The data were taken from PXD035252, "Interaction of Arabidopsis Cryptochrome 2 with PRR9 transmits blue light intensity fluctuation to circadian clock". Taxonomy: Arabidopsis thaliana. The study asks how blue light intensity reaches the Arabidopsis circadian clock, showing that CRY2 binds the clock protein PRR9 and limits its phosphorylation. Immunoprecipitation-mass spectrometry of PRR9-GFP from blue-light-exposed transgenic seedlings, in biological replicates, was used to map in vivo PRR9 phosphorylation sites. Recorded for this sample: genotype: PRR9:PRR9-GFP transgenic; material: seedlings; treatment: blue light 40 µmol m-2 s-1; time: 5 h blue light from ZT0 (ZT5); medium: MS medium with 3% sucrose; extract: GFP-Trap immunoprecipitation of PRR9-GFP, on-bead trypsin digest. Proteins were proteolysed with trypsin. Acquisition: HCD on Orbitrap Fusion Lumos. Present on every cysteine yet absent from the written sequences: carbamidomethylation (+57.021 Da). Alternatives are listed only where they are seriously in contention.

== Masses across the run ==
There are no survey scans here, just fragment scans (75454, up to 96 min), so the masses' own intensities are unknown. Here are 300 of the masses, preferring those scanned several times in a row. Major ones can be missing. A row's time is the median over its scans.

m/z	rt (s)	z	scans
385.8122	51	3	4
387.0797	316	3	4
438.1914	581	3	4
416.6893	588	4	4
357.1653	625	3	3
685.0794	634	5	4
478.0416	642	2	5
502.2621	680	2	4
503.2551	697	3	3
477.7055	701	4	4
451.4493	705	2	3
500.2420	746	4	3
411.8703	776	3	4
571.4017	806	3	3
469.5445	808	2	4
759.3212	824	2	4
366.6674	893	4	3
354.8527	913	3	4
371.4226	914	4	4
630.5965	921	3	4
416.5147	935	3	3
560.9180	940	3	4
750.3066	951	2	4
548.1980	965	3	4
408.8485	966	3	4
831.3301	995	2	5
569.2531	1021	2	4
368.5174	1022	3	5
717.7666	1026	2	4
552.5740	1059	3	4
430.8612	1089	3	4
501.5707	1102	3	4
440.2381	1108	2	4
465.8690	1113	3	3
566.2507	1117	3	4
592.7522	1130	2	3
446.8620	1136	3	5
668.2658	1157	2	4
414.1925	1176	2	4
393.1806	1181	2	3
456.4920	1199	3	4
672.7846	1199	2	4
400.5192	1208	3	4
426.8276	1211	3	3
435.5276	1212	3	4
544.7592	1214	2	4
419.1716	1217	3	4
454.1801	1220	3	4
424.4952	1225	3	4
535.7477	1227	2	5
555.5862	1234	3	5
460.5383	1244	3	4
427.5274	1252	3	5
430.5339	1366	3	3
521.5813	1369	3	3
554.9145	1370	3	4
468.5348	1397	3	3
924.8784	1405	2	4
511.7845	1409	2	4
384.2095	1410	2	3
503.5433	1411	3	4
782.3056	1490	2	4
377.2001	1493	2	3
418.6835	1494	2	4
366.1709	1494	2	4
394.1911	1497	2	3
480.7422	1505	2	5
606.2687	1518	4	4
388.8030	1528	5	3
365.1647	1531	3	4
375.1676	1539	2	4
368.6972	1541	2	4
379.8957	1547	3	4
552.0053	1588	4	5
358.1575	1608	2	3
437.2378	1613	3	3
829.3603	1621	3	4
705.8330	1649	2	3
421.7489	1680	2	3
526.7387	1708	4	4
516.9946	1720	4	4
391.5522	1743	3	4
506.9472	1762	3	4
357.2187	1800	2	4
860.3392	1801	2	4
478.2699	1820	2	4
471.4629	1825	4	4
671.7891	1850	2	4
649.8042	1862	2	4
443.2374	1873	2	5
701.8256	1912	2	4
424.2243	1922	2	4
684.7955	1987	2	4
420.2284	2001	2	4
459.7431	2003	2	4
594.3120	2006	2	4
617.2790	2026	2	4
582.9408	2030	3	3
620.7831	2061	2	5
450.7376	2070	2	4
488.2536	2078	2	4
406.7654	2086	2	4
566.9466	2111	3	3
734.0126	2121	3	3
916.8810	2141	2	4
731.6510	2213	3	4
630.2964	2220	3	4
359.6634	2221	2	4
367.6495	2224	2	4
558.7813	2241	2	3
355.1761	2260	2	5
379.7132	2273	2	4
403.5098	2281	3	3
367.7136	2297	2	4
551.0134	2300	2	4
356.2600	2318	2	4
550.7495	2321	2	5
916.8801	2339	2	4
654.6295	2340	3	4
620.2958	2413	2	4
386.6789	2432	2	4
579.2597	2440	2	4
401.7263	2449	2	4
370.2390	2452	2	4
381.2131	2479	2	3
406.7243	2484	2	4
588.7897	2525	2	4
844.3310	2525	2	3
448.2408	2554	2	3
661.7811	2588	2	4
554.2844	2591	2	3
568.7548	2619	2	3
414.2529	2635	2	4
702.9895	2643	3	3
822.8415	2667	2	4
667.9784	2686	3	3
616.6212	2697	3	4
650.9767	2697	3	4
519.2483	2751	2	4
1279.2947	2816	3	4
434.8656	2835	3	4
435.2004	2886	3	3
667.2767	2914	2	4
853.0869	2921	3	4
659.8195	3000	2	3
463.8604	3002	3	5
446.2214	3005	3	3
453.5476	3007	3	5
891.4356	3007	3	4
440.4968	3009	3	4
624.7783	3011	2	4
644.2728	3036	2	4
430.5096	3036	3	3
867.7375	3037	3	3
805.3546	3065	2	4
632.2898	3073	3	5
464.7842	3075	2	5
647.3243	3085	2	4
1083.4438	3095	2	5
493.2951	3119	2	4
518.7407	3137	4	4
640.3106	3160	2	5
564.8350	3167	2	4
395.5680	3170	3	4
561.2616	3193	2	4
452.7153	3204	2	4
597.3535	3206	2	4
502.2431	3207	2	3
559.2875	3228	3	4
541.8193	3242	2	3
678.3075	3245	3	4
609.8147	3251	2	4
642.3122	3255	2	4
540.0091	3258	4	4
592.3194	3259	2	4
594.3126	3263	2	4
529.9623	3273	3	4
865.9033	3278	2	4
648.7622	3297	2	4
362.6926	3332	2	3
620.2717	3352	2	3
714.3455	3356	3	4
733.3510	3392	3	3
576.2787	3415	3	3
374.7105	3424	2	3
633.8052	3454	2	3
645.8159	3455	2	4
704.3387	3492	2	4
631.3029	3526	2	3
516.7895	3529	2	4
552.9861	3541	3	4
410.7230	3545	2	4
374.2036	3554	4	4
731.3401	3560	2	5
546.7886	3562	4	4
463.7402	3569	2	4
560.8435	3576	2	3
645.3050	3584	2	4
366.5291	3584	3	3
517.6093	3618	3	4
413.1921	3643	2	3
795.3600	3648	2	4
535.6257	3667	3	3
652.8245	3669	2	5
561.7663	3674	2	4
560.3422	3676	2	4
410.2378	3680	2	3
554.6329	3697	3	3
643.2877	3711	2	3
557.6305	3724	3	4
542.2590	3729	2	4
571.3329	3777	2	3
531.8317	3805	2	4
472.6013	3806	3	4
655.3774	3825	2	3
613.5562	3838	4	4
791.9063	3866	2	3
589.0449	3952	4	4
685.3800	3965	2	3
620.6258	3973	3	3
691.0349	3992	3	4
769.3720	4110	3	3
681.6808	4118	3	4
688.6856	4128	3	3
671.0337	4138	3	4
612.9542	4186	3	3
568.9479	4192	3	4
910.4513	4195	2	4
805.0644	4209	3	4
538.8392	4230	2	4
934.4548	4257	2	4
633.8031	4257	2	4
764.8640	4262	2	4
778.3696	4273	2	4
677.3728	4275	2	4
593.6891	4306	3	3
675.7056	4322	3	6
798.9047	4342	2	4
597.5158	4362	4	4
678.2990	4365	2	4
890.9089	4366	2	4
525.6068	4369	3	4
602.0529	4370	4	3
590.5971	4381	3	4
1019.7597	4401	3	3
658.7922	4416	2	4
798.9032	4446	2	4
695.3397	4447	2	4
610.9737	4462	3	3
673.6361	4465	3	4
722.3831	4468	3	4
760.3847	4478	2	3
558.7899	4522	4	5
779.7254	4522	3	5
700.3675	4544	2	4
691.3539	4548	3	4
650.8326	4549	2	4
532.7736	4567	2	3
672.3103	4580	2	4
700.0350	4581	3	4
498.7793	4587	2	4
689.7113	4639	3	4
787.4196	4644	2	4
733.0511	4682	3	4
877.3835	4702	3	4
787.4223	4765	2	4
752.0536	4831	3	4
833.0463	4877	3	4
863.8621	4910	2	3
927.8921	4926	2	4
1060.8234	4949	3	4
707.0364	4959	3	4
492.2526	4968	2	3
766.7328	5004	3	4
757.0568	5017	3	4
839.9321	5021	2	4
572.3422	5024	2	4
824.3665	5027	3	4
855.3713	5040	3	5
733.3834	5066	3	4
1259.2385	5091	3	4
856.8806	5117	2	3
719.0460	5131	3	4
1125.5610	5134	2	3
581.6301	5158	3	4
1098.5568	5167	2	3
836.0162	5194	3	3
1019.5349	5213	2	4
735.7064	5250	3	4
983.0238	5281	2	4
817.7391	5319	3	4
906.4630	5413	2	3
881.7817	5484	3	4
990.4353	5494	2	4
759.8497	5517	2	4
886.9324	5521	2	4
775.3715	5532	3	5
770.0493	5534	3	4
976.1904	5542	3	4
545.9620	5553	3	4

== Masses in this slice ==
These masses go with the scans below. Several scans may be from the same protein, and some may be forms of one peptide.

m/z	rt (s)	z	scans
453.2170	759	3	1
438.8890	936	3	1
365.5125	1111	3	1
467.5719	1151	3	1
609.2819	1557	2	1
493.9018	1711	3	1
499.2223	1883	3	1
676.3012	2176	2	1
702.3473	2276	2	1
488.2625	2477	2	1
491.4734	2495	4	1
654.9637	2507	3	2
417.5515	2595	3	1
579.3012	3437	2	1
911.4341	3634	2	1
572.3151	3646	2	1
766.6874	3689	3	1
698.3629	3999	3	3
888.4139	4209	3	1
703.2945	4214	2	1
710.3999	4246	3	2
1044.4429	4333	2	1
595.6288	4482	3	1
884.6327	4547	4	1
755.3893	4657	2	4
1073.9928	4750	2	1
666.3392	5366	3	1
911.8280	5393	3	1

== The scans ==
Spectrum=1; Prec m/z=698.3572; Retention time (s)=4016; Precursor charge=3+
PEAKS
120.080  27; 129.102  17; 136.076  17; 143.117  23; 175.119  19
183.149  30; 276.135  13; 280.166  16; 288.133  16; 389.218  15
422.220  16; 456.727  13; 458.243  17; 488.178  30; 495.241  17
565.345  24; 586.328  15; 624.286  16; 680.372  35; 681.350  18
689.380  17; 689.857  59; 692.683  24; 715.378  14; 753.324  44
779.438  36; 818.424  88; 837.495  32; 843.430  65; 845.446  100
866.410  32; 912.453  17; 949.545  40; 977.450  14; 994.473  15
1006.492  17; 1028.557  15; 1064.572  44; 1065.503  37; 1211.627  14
Ions assigned: b(8) = 818.424 | b(16)^2 = 843.430 | y(7) = 753.324 | y(10) = 1065.503 | y(8) = 866.410 | parent-NH3^3 = 692.683 | b(7) = 689.380 | b(9)^2 = 458.243 | y(1)-H2O = 129.102 | y(5) = 495.241 | y(6) = 624.286 | b(10) = 1028.557 | y(9) = 994.473 | y(9)-NH3 = 977.450
Ranked matches:
1) KASTSTLEPIAQIEESSSSK: very high, 99%

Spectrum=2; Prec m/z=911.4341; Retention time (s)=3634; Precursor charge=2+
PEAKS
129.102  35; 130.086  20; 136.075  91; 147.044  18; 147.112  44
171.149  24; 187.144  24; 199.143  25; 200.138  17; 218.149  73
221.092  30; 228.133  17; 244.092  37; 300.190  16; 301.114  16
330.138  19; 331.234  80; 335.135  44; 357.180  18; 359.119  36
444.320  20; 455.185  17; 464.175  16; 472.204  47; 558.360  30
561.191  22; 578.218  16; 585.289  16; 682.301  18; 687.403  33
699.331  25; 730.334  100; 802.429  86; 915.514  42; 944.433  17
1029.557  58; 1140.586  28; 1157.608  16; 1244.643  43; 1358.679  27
Ions assigned: imm Y = 136.075 | y(7) = 802.429 | y(3) = 331.234 | y(2) = 218.149 | y(9) = 1029.557 | NIDE internal = 472.204 | b(3) = 335.135 | y(1) = 147.112 | y(11) = 1244.643 | y(8) = 915.514 | NE internal = 244.092 | DEN internal = 359.119 | y(1)-H2O = 129.102 | y(6) = 687.403 | b(2) = 221.092 | y(5) = 558.360 | y(10)-NH3 = 1140.586 | y(12) = 1358.679 | b(5)-NH3 = 561.191 | y(1)-NH3 = 130.086 | y(4) = 444.320 | NSQ internal = 330.138 | y(2)-H2O = 200.138 | NI internal = 228.133 | GNE internal = 301.114 | b(4) = 464.175 | b(5) = 578.218 | y(10) = 1157.608
Ranked matches:
1) YGNENSQNIDENILAK: very high, 99%

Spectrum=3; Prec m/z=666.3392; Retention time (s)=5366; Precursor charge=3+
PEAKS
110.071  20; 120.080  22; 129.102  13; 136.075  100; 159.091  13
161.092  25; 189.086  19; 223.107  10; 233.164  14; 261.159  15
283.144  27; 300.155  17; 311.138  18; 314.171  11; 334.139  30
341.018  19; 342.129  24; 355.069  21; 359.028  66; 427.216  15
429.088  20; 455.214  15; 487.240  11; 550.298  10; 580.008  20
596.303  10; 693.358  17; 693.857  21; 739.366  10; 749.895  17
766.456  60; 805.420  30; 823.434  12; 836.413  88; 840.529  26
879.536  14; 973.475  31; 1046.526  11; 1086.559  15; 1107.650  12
Ions assigned: imm Y = 136.075 | y(8) = 836.413 | y(9) = 973.475 | b(3)-H2O = 334.139 | YF-CO internal = 283.144 | a(2) = 161.092 | imm F = 120.080 | y(13)^2+i = 693.857 | imm H = 110.071 | b(2) = 189.086 | YF internal = 311.138 | AEV internal = 300.155 | y(13)^2 = 693.358 | y(14)^2 = 749.895 | FL internal = 261.159 | y(10) = 1086.559 | FL-CO internal = 233.164 | y(1)-H2O = 129.102 | y(15)^2 = 823.434 | y(9)^2 = 487.240 | LAE internal = 314.171 | y(7) = 739.366
Ranked matches:
1) TSYFLAEVIHPFSAASEK: high, 90%

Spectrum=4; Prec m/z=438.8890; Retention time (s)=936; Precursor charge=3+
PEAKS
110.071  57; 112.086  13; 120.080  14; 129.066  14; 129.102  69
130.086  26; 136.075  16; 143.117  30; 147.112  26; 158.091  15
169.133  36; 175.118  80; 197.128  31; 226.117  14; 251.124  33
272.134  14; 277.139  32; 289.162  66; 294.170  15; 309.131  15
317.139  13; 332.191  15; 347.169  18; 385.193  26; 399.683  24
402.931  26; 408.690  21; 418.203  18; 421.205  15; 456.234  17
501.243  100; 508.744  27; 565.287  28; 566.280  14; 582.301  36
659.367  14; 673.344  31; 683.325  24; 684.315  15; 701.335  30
Ions assigned: y(4) = 501.243 | y(1) = 175.118 | y(2) = 289.162 | y(4)^2 = 251.124 | b(7) = 701.335 | b(3) = 385.193 | b(7)-H2O = 683.325 | b(4) = 456.234 | y(8)-H2O^2 = 421.205 | y(1)-NH3 = 158.091 | b(7)-NH3 = 684.315 | b(5)^2 = 272.134 | imm R-NH3 = 112.086
Ranked matches:
1) RNNASGTLPDNR: very high, 99%

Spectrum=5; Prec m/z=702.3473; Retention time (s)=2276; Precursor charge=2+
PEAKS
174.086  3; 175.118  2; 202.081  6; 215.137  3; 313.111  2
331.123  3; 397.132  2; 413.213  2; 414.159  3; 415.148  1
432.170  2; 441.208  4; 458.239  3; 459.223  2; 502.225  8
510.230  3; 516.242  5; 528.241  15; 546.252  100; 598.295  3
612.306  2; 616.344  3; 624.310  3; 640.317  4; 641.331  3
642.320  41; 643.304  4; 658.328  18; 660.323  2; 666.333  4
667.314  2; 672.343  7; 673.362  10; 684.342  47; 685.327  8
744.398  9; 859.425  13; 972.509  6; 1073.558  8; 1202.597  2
Ions assigned: y(9) = 859.425 | y(7) = 673.362 | y(8) = 744.398 | y(11) = 1073.558 | b(2) = 202.081 | y(10) = 972.509 | b(3) = 331.123 | y(2) = 215.137 | b(4)-H2O = 414.159 | a(2) = 174.086 | y(6) = 616.344 | b(3)-H2O = 313.111 | y(12) = 1202.597 | b(4) = 432.170 | b(4)-NH3 = 415.148
Ranked matches:
1) NSETLDAGSASRPV: high, 90%

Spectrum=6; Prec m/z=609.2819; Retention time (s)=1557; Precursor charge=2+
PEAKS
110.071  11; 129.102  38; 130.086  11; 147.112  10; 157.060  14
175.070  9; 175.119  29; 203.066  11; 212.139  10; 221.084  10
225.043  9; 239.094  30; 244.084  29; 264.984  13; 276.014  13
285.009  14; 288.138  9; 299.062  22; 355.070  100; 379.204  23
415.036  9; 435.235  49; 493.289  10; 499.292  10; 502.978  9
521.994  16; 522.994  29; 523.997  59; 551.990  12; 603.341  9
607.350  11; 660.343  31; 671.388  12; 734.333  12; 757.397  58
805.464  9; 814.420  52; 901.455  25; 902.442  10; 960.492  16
Ions assigned: y(6) = 757.397 | y(7) = 814.420 | y(3) = 435.235 | y(5) = 660.343 | y(1) = 175.119 | y(8) = 901.455 | y(6)^2 = 379.204 | b(2) = 203.066 | a(2) = 175.070
Ranked matches:
1) SDNSGPPQPYR: very high, 99%

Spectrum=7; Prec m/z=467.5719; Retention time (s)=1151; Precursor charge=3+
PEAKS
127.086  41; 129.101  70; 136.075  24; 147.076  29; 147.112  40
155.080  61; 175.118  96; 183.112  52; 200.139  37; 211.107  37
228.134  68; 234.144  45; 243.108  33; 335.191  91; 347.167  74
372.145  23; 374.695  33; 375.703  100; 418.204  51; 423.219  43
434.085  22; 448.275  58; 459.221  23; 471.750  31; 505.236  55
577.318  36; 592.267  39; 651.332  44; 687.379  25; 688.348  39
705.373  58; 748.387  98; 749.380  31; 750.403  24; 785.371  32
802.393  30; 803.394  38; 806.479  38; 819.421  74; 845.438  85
Ions assigned: y(6) = 748.387 | y(1) = 175.118 | y(7) = 845.438 | y(5) = 651.332 | y(7)^2 = 423.219 | y(6)^2 = 374.695 | y(8)^2 = 471.750 | a(2) = 147.076 | b(5) = 459.221
Ranked matches:
1) SSNIGPPPPNQHR: high, 90%
Likely co-fragmented peptide: LNQEITSK (2+, m/z 466.76): y(1) = 147.112 | b(2) = 228.134 | y(2) = 234.144 | y(3) = 335.191 | y(4) = 448.275 | y(5) = 577.318 | y(6) = 705.373 | y(7) = 819.421

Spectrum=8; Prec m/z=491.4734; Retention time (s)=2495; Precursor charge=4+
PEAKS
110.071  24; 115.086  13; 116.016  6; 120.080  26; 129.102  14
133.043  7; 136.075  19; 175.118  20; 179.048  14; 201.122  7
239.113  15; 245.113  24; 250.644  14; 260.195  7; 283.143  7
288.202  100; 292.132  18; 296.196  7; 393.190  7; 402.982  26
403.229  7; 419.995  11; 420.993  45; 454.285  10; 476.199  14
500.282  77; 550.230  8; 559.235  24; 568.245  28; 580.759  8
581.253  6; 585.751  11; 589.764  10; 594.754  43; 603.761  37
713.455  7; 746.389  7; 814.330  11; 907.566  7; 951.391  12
Ions assigned: y(2) = 288.202 | y(4) = 500.282 | b(11)-H2O^2 = 594.754 | b(11)^2 = 603.761 | b(10)^2 = 568.245 | imm H = 110.071 | y(1) = 175.118 | b(2) = 239.113 | y(4)^2 = 250.644 | b(8)^2 = 476.199 | b(8) = 951.391 | b(7) = 814.330 | HPSA internal = 393.190 | imm C(cam) = 133.043 | y(3) = 403.229
Ranked matches:
1) HTCAALCHPSAPCPDLR: very high, 99%

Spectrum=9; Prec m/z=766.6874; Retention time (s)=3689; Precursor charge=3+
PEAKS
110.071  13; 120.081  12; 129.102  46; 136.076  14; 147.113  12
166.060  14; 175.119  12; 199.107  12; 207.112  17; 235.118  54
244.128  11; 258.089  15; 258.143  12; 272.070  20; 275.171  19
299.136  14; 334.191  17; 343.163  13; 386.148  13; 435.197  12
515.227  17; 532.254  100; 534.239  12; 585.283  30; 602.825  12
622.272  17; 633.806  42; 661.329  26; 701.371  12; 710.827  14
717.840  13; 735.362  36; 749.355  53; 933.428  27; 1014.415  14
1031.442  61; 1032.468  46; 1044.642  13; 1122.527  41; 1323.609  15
Ions assigned: y(4) = 532.254 | b(9) = 1031.442 | y(1)-H2O = 129.102 | y(10)^2 = 633.806 | PHVCQI internal = 735.362 | y(9)^2 = 585.283 | y(7) = 933.428 | y(2) = 275.171 | y(4)-NH3 = 515.227 | PHVCQ internal = 622.272 | b(9)-NH3 = 1014.415 | PCQ internal = 386.148 | imm H = 110.071 | NDL internal = 343.163 | y(3) = 435.197 | y(1) = 147.113 | y(2)-NH3 = 258.143
Ranked matches:
1) KNDLSGDWDPHVCQIPCQK at M+1: high, 90%

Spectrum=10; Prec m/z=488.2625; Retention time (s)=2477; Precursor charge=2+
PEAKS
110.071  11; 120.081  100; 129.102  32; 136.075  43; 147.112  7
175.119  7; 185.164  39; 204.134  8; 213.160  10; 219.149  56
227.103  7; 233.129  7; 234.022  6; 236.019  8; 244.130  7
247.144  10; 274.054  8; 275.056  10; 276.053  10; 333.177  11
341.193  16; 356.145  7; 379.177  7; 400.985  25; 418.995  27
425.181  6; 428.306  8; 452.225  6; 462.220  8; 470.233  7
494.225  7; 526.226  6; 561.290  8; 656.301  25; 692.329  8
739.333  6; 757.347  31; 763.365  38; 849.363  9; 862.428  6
Ions assigned: a(2) = 185.164 | y(7) = 763.365 | y(1)-H2O = 129.102 | y(3) = 333.177 | b(2) = 213.160 | y(4) = 462.220 | y(5) = 561.290 | y(6) = 692.329 | y(1) = 147.112 | y(8) = 862.428
Ranked matches:
1) LVAMVEGEK: very high, 99%
Likely co-fragmented peptide: FVYDKSPEEVTGEEHGK (4+, m/z 488.48): y(2) = 204.134 | b(2) = 247.144 | y(3) = 341.193 | y(4) = 470.233 | y(6) = 656.301 | y(7) = 757.347

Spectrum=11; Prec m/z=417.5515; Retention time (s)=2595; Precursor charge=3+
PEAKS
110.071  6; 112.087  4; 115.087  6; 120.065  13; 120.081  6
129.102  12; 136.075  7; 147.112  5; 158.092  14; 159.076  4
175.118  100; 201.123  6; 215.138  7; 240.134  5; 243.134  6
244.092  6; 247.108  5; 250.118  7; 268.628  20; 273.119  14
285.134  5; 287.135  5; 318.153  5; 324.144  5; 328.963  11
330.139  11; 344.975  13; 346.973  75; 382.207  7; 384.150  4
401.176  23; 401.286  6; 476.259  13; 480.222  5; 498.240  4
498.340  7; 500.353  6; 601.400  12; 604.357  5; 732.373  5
Ions assigned: y(1) = 175.118 | a(2) = 158.092 | imm H = 110.071 | imm F = 120.081 | y(4)-H2O = 480.222 | y(5)^2 = 318.153 | y(4) = 498.240 | imm R-NH3 = 112.087
Ranked matches:
1) NALAVFHDHAR: high, 90%

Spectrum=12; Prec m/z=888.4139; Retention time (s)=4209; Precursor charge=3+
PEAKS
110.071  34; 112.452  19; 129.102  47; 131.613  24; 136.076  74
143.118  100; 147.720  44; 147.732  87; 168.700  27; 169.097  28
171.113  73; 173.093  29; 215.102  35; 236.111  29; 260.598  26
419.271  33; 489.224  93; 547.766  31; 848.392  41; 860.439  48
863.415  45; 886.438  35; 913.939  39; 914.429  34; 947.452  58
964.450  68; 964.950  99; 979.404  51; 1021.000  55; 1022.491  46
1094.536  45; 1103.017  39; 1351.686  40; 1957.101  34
Ions assigned: a(2) = 143.118 | y(17)^2+i = 964.950 | y(4) = 489.224 | imm Y = 136.076 | b(2) = 171.113 | y(17)^2 = 964.450 | y(8) = 947.452 | y(18)^2 = 1021.000 | y(15)^2 = 863.415 | y(9) = 1094.536 | y(7) = 848.392 | y(11) = 1351.686 | y(16)^2 = 913.939 | y(9)^2 = 547.766
Ranked matches:
1) AVECYITTSSEAEKFVCAKPCGR: high, 90%

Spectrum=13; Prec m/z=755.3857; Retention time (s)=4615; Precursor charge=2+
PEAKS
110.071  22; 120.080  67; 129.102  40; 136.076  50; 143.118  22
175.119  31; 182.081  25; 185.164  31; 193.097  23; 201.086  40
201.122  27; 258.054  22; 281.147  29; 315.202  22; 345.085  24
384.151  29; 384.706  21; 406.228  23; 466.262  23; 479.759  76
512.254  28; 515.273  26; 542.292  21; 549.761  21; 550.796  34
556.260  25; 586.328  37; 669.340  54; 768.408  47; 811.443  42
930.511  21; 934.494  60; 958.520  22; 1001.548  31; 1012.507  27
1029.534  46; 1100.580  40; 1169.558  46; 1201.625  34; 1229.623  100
Ions assigned: b(11) = 1229.623 | b(8)^2 = 479.759 | imm F = 120.080 | imm Y = 136.076 | b(9) = 1029.534 | b(7) = 811.443 | b(10) = 1100.580 | AE internal = 201.086 | b(10)^2 = 550.796 | a(11) = 1201.625 | a(9) = 1001.548 | y(2) = 281.147 | b(9)-NH3 = 1012.507 | b(9)^2 = 515.273 | y(1) = 182.081 | b(7)^2 = 406.228 | b(8) = 958.520 | a(8) = 930.511 | b(10)-NH3^2 = 542.292
Ranked matches:
1) QRLPTTNFAAEVY: very high, 99%

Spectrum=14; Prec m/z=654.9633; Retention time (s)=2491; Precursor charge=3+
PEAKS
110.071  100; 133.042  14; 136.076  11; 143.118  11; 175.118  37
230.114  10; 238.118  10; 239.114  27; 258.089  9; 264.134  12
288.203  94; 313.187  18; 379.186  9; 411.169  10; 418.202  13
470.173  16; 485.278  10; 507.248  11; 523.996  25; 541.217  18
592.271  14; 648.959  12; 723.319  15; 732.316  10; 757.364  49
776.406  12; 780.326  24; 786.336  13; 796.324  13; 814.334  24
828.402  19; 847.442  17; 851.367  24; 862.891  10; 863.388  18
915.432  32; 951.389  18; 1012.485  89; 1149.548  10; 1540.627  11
Same neutral mass as scan 8, in a different charge state and at about the same time. Recurring here: that scan's b(2), b(7), b(8), y(1) and y(2).
Ions assigned: imm H = 110.071 | y(2) = 288.203 | y(9) = 1012.485 | y(6) = 757.364 | y(1) = 175.118 | y(8) = 915.432 | b(2) = 239.114 | b(7) = 814.334 | y(7) = 828.402 | b(8) = 951.389 | y(15)^2+i = 863.388 | b(5) = 541.217 | PCPD internal = 470.173 | imm C(cam) = 133.042 | b(7)-H2O = 796.324 | a(7) = 786.336 | parent-H2O^3 = 648.959 | y(15)^2 = 862.891 | y(10) = 1149.548 | y(6)^2 = 379.186 | PC internal = 258.089
Ranked matches:
1) HTCAALCHPSAPCPDLR: very high, 99%

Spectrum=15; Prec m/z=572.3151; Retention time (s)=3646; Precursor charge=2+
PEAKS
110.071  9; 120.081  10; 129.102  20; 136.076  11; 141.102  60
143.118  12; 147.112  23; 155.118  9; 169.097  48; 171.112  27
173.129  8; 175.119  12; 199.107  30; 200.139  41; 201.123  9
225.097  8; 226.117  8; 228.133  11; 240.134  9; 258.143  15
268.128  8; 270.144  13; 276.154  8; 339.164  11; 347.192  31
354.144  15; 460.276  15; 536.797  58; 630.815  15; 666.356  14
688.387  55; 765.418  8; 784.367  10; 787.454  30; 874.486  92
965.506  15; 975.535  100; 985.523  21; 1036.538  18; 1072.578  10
Ions assigned: y(9) = 975.535 | y(8) = 874.486 | a(2) = 141.102 | y(10)^2 = 536.797 | y(6) = 688.387 | b(2) = 169.097 | y(3) = 347.192 | PT internal = 199.107 | y(7) = 787.454 | PT-CO internal = 171.112 | y(1) = 147.112 | y(1)-H2O = 129.102 | y(4) = 460.276 | y(2)-H2O = 258.143 | b(3) = 270.144 | b(4)-H2O = 339.164 | y(10) = 1072.578 | y(2) = 276.154
Ranked matches:
1) APTSVDLLAEK: very high, 99%

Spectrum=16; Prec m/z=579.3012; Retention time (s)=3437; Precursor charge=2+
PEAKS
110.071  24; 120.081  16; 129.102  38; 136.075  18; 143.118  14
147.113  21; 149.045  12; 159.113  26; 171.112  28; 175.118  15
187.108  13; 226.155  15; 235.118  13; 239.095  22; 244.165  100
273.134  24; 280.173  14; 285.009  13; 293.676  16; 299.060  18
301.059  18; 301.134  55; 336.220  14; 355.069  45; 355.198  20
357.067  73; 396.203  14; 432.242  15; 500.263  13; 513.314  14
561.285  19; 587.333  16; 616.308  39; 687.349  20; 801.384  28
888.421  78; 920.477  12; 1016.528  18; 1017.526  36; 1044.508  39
Ions assigned: y(2) = 244.165 | y(8) = 888.421 | y(10) = 1044.508 | y(5) = 616.308 | y(1)-H2O = 129.102 | b(2) = 171.112 | y(7) = 801.384 | y(1) = 147.113 | y(3)-H2O = 355.198 | y(6) = 687.349 | y(2)-H2O = 226.155 | a(2) = 143.118
Ranked matches:
1) LGVSNAGWEPK: very high, 99%

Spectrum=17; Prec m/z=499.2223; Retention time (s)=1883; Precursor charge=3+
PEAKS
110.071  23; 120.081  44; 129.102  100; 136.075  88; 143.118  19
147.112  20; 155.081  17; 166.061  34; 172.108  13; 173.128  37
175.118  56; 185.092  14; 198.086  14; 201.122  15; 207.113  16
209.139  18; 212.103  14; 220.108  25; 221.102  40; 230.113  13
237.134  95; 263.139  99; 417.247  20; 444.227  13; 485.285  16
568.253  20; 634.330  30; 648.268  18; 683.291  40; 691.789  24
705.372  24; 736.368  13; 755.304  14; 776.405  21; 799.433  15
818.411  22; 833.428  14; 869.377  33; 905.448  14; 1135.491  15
Ions assigned: y(1) = 175.118 | a(2) = 173.128 | y(11)^2 = 691.789 | y(6) = 776.405 | y(3) = 417.247 | y(9)^2 = 568.253 | y(10)^2 = 648.268 | b(2) = 201.122 | y(9) = 1135.491 | y(7) = 905.448 | y(7)-H2O^2 = 444.227
Ranked matches:
1) LSCDDECAKLER: very high, 99%

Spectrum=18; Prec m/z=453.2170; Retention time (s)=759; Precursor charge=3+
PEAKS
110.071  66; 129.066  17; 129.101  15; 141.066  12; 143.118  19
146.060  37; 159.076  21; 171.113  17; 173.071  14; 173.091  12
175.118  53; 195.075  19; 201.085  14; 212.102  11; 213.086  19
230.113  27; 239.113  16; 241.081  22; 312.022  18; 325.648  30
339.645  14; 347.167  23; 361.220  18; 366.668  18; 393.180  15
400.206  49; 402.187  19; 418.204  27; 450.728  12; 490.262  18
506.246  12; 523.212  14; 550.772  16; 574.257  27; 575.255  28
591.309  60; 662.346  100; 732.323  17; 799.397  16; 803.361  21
Ions assigned: y(6) = 662.346 | imm H = 110.071 | y(5) = 591.309 | y(1) = 175.118 | y(7)^2 = 400.206 | a(2) = 230.113 | b(2)-NH3 = 241.081 | y(4) = 490.262 | y(3) = 361.220 | y(7) = 799.397 | TH internal = 239.113 | y(10)^2 = 550.772 | b(6)-H2O^2 = 339.645 | EA internal = 201.085 | AT internal = 173.091 | y(8)^2 = 450.728 | y(9)-H2O^2 = 506.246
Ranked matches:
1) QEAETHATEVSR: very high, 99%

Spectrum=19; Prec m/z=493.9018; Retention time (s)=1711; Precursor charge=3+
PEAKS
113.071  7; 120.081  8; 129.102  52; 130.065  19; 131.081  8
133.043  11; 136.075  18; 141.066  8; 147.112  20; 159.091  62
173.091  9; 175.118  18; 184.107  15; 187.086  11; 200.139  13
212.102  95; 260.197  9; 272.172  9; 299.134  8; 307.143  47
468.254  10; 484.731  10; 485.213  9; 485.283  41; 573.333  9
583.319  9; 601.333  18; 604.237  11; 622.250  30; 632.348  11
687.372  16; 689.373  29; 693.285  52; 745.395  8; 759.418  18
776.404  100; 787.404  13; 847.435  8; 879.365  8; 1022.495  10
Ions assigned: imm W = 159.091 | y(6) = 693.285 | y(1)-H2O = 129.102 | y(2) = 307.143 | y(5) = 622.250 | y(1) = 147.112 | b(6) = 601.333 | a(7) = 759.418 | b(7) = 787.404 | y(5)-H2O = 604.237 | imm C(cam) = 133.043 | a(6) = 573.333 | b(6)-H2O = 583.319 | y(7) = 879.365
Ranked matches:
1) KVSQTGWAEGECK: high, 90%

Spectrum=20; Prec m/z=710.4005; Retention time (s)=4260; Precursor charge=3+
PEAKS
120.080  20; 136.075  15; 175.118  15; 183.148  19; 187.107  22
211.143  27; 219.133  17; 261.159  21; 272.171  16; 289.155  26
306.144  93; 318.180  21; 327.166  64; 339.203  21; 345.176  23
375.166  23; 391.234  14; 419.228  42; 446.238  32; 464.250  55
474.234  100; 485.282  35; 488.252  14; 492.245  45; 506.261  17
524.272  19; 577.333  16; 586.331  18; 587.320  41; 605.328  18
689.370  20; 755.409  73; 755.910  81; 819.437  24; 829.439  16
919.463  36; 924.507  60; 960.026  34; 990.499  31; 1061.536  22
Ions assigned: y(14)^2+i = 755.910 | y(14)^2 = 755.409 | y(17)^2 = 924.507 | y(18)^2 = 960.026 | b(2) = 211.143 | y(15)^2 = 819.437 | a(2) = 183.148 | y(1) = 175.118
Ranked matches:
1) LPAPLQPVESSGNRIPLGQR: high, 90%

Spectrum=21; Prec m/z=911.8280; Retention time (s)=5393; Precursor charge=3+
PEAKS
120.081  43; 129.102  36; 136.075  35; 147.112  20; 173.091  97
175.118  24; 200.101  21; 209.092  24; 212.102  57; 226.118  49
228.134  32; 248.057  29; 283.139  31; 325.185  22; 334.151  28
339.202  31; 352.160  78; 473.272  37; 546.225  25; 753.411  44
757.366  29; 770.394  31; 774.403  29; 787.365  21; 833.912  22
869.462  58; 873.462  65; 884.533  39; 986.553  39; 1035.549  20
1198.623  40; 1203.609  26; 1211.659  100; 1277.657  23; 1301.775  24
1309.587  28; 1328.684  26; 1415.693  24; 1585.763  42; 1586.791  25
Ions assigned: y(10) = 1211.659 | y(7) = 873.462 | b(8) = 869.462 | b(14)-NH3^2 = 753.411 | b(11) = 1198.623 | y(8) = 986.553 | y(1)-H2O = 129.102 | b(7) = 770.394 | LPQ internal = 339.202 | y(6)-NH3 = 757.366 | y(6) = 774.403 | b(12)-H2O = 1277.657 | PNL internal = 325.185 | b(19)-H2O^2 = 1035.549 | y(1) = 147.112
Ranked matches:
1) VAKEENVVLTDPNLPQLVQELQEK: high, 90%

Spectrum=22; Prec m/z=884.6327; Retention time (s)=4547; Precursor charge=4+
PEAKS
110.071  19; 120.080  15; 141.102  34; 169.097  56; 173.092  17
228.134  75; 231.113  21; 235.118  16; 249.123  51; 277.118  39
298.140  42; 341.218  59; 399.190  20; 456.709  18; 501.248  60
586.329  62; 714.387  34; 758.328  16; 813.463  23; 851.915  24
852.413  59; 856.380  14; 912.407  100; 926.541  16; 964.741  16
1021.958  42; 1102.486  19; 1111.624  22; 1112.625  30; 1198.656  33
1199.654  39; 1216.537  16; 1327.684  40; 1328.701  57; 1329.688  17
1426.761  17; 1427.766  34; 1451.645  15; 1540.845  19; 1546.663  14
Ions assigned: y(8) = 912.407 | y(4) = 501.248 | VLQ internal = 341.218 | a(2) = 249.123 | PAE internal = 298.140 | y(17)^2 = 1021.958 | b(2) = 277.118 | PAET internal = 399.190 | imm H = 110.071 | y(8)^2 = 456.709 | y(6) = 758.328 | imm F = 120.080
Ranked matches:
1) EFAPAETTEEDLCPHVCVLQCHPGPCPPCK: low, 60%
2) another sequence or form: low, 40%

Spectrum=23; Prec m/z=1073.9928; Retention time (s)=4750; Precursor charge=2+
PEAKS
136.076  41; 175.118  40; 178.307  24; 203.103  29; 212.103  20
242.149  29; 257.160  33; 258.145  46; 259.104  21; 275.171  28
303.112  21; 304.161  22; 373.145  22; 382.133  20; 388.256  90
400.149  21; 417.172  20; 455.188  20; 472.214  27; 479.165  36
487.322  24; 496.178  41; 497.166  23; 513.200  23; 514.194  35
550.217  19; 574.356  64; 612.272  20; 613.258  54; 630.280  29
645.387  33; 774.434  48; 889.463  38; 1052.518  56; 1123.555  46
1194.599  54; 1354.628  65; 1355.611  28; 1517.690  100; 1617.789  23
Ions assigned: y(13) = 1517.690 | y(3) = 388.256 | y(12) = 1354.628 | y(5) = 574.356 | y(9) = 1052.518 | b(7)-NH3 = 613.258 | y(11) = 1194.599 | y(7) = 774.434 | y(10) = 1123.555 | y(2)-NH3 = 258.145 | imm Y = 136.076 | y(8) = 889.463 | b(6)-NH3 = 514.194 | y(6) = 645.387 | y(2)-H2O = 257.160 | b(7) = 630.280 | LQ internal = 242.149 | y(2) = 275.171 | y(4) = 487.322 | b(6)-H2O = 513.200 | NGSN internal = 373.145 | CAA internal = 303.112 | NGS internal = 259.104 | b(5)-NH3 = 400.149 | b(5) = 417.172 | b(7)-H2O = 612.272
Ranked matches:
1) SANGSNVYCAAYDEASVLQK: very high, 99%

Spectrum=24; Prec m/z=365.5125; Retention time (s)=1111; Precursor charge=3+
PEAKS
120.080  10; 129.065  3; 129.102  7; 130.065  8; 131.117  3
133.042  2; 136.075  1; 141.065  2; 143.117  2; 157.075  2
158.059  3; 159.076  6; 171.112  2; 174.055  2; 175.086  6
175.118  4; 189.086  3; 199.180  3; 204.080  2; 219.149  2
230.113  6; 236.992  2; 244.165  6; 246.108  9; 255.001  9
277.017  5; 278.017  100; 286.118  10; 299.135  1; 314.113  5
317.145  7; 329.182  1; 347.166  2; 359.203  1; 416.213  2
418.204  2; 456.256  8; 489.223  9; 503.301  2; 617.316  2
Ions assigned: imm F = 120.080 | y(4) = 489.223 | y(1) = 175.118 | a(2) = 219.149 | y(5) = 617.316 | imm C(cam) = 133.042
Ranked matches:
1) FVCAKPCGR: high, 90%

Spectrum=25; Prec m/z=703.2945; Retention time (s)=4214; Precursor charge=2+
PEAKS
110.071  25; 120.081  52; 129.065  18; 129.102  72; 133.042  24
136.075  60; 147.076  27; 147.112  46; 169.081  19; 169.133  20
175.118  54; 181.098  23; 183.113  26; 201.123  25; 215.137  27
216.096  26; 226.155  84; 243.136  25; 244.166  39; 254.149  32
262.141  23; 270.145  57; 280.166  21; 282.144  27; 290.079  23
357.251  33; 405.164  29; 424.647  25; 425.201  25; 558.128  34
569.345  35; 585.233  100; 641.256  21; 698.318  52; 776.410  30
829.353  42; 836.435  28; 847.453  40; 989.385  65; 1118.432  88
Ions assigned: y(4) = 585.233 | y(8) = 1118.432 | y(1)-H2O = 129.102 | y(7) = 989.385 | imm Y = 136.075 | b(3)-H2O = 270.145 | y(5) = 698.318 | y(1) = 147.112 | y(6) = 829.353 | CMI internal = 405.164 | a(2) = 147.076 | y(3) = 425.201 | imm C(cam) = 133.042 | y(2) = 262.141
Ranked matches:
1) SSIECMICYDK: very high, 99%

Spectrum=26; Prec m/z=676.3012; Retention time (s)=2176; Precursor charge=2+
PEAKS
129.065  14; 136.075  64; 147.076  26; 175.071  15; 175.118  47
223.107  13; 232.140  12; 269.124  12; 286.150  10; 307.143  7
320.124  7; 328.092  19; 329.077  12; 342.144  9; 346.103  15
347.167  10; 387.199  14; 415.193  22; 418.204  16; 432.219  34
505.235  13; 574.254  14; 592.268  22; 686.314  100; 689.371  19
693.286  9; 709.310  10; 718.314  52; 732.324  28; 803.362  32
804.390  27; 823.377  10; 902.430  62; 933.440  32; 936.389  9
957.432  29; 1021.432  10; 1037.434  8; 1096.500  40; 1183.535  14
Ions assigned: y(10)-H2O^2 = 574.254 | y(6) = 693.286 | y(8) = 936.389 | y(9) = 1037.434 | y(2) = 307.143
Ranked matches:
1) VSQTGWAEGECK: high, 90%

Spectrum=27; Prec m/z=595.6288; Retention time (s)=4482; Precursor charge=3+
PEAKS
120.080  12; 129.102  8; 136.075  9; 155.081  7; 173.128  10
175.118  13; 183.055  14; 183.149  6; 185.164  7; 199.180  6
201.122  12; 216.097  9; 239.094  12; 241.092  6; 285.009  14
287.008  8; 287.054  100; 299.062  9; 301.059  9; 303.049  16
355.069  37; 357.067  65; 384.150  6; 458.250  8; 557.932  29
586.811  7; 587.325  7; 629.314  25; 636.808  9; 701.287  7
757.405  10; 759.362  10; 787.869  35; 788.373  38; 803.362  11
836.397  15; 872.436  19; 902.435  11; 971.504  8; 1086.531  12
Ions assigned: y(14)^2+i = 788.373 | y(14)^2 = 787.869 | y(15)^3 = 557.932 | y(5) = 629.314 | y(7) = 872.436 | y(15)^2 = 836.397 | y(1) = 175.118 | y(9) = 1086.531 | y(6) = 757.405 | y(13)^2 = 759.362 | y(10)^2 = 636.808 | y(3) = 458.250 | y(8) = 971.504 | a(2) = 183.149
Ranked matches:
1) LPGSSAWDVDKGNPWR: very high, 99%

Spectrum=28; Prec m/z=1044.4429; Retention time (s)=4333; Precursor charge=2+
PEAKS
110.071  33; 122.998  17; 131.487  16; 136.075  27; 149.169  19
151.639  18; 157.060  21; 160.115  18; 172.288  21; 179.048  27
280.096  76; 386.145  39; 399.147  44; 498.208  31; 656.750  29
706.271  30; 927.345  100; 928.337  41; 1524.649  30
Ions assigned: b(8) = 927.345 | y(2) = 280.096 | b(3) = 399.147 | imm H = 110.071 | b(4) = 498.208 | b(12)^2 = 706.271 | b(13) = 1524.649 | b(11)^2 = 656.750 | y(1) = 179.048
Ranked matches:
1) TCHVGPCDPCQVLVNATC: high, 90%

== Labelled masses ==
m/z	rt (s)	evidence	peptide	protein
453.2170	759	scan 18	QEAETHATEVSR	SH3P3
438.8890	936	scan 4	RNNASGTLPDNR	NFXL1
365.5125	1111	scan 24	FVCAKPCGR	NFXL1
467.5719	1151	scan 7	SSNIGPPPPNQHR	NFXL1
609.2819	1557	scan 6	SDNSGPPQPYR	NFXL1
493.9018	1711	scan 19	KVSQTGWAEGECK	SH3P3
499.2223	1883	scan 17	LSCDDECAKLER	NFXL1
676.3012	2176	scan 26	VSQTGWAEGECK	SH3P3
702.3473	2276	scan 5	NSETLDAGSASRPV	NFXL1
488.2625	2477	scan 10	LVAMVEGEK	SH3P3
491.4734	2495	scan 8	HTCAALCHPSAPCPDLR	NFXL1
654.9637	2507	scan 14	HTCAALCHPSAPCPDLR	NFXL1
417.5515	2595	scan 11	NALAVFHDHAR	NFXL1
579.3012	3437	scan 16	LGVSNAGWEPK	NFXL1
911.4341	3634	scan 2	YGNENSQNIDENILAK	SH3P3
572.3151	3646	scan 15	APTSVDLLAEK	NFXL1
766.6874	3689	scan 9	KNDLSGDWDPHVCQIPCQK at M+1	NFXL1
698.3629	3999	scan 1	KASTSTLEPIAQIEESSSSK	NFXL1
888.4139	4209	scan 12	AVECYITTSSEAEKFVCAKPCGR	NFXL1
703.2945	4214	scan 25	SSIECMICYDK	NFXL1
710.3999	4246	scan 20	LPAPLQPVESSGNRIPLGQR	NFXL1
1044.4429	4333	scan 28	TCHVGPCDPCQVLVNATC	NFXL1
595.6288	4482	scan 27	LPGSSAWDVDKGNPWR	NFXL1
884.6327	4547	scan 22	EFAPAETTEEDLCPHVCVLQCHPGPCPPCK (uncertain)	NFXL1, if the peptide is right
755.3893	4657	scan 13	QRLPTTNFAAEVY	SH3P3
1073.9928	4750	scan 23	SANGSNVYCAAYDEASVLQK	NFXL1
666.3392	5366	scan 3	TSYFLAEVIHPFSAASEK	SH3P3
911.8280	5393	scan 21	VAKEENVVLTDPNLPQLVQELQEK	NFXL1

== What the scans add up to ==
- Scans 1, 4, 5, 6, 7, 8, 9, 11, 12, 14, 15, 16, 17, 20, 21, 23, 24, 25, 27 and 28: 19 peptides of NF-X1-type zinc finger protein NFXL1 (NFXL1, Q9SY59). These scans cover residues 47-60, 80-92, 128-138, 165-176, 192-215, 219-229, 257-267, 398-415, 546-568, 589-607, 762-778, 804-843, 845-856, 944-954, 1032-1042, 1078-1093 and 1146-1165 of its 1188 residues. Scan 22 may belong here too.
- Scans 2, 3, 10, 13, 18, 19 and 26: 7 peptides of SH3 domain-containing protein 3 (SH3P3, Q8L7W0). These scans cover residues 95-110, 165-176, 233-241, 281-298, 312-324 and 339-351 of its 351 residues.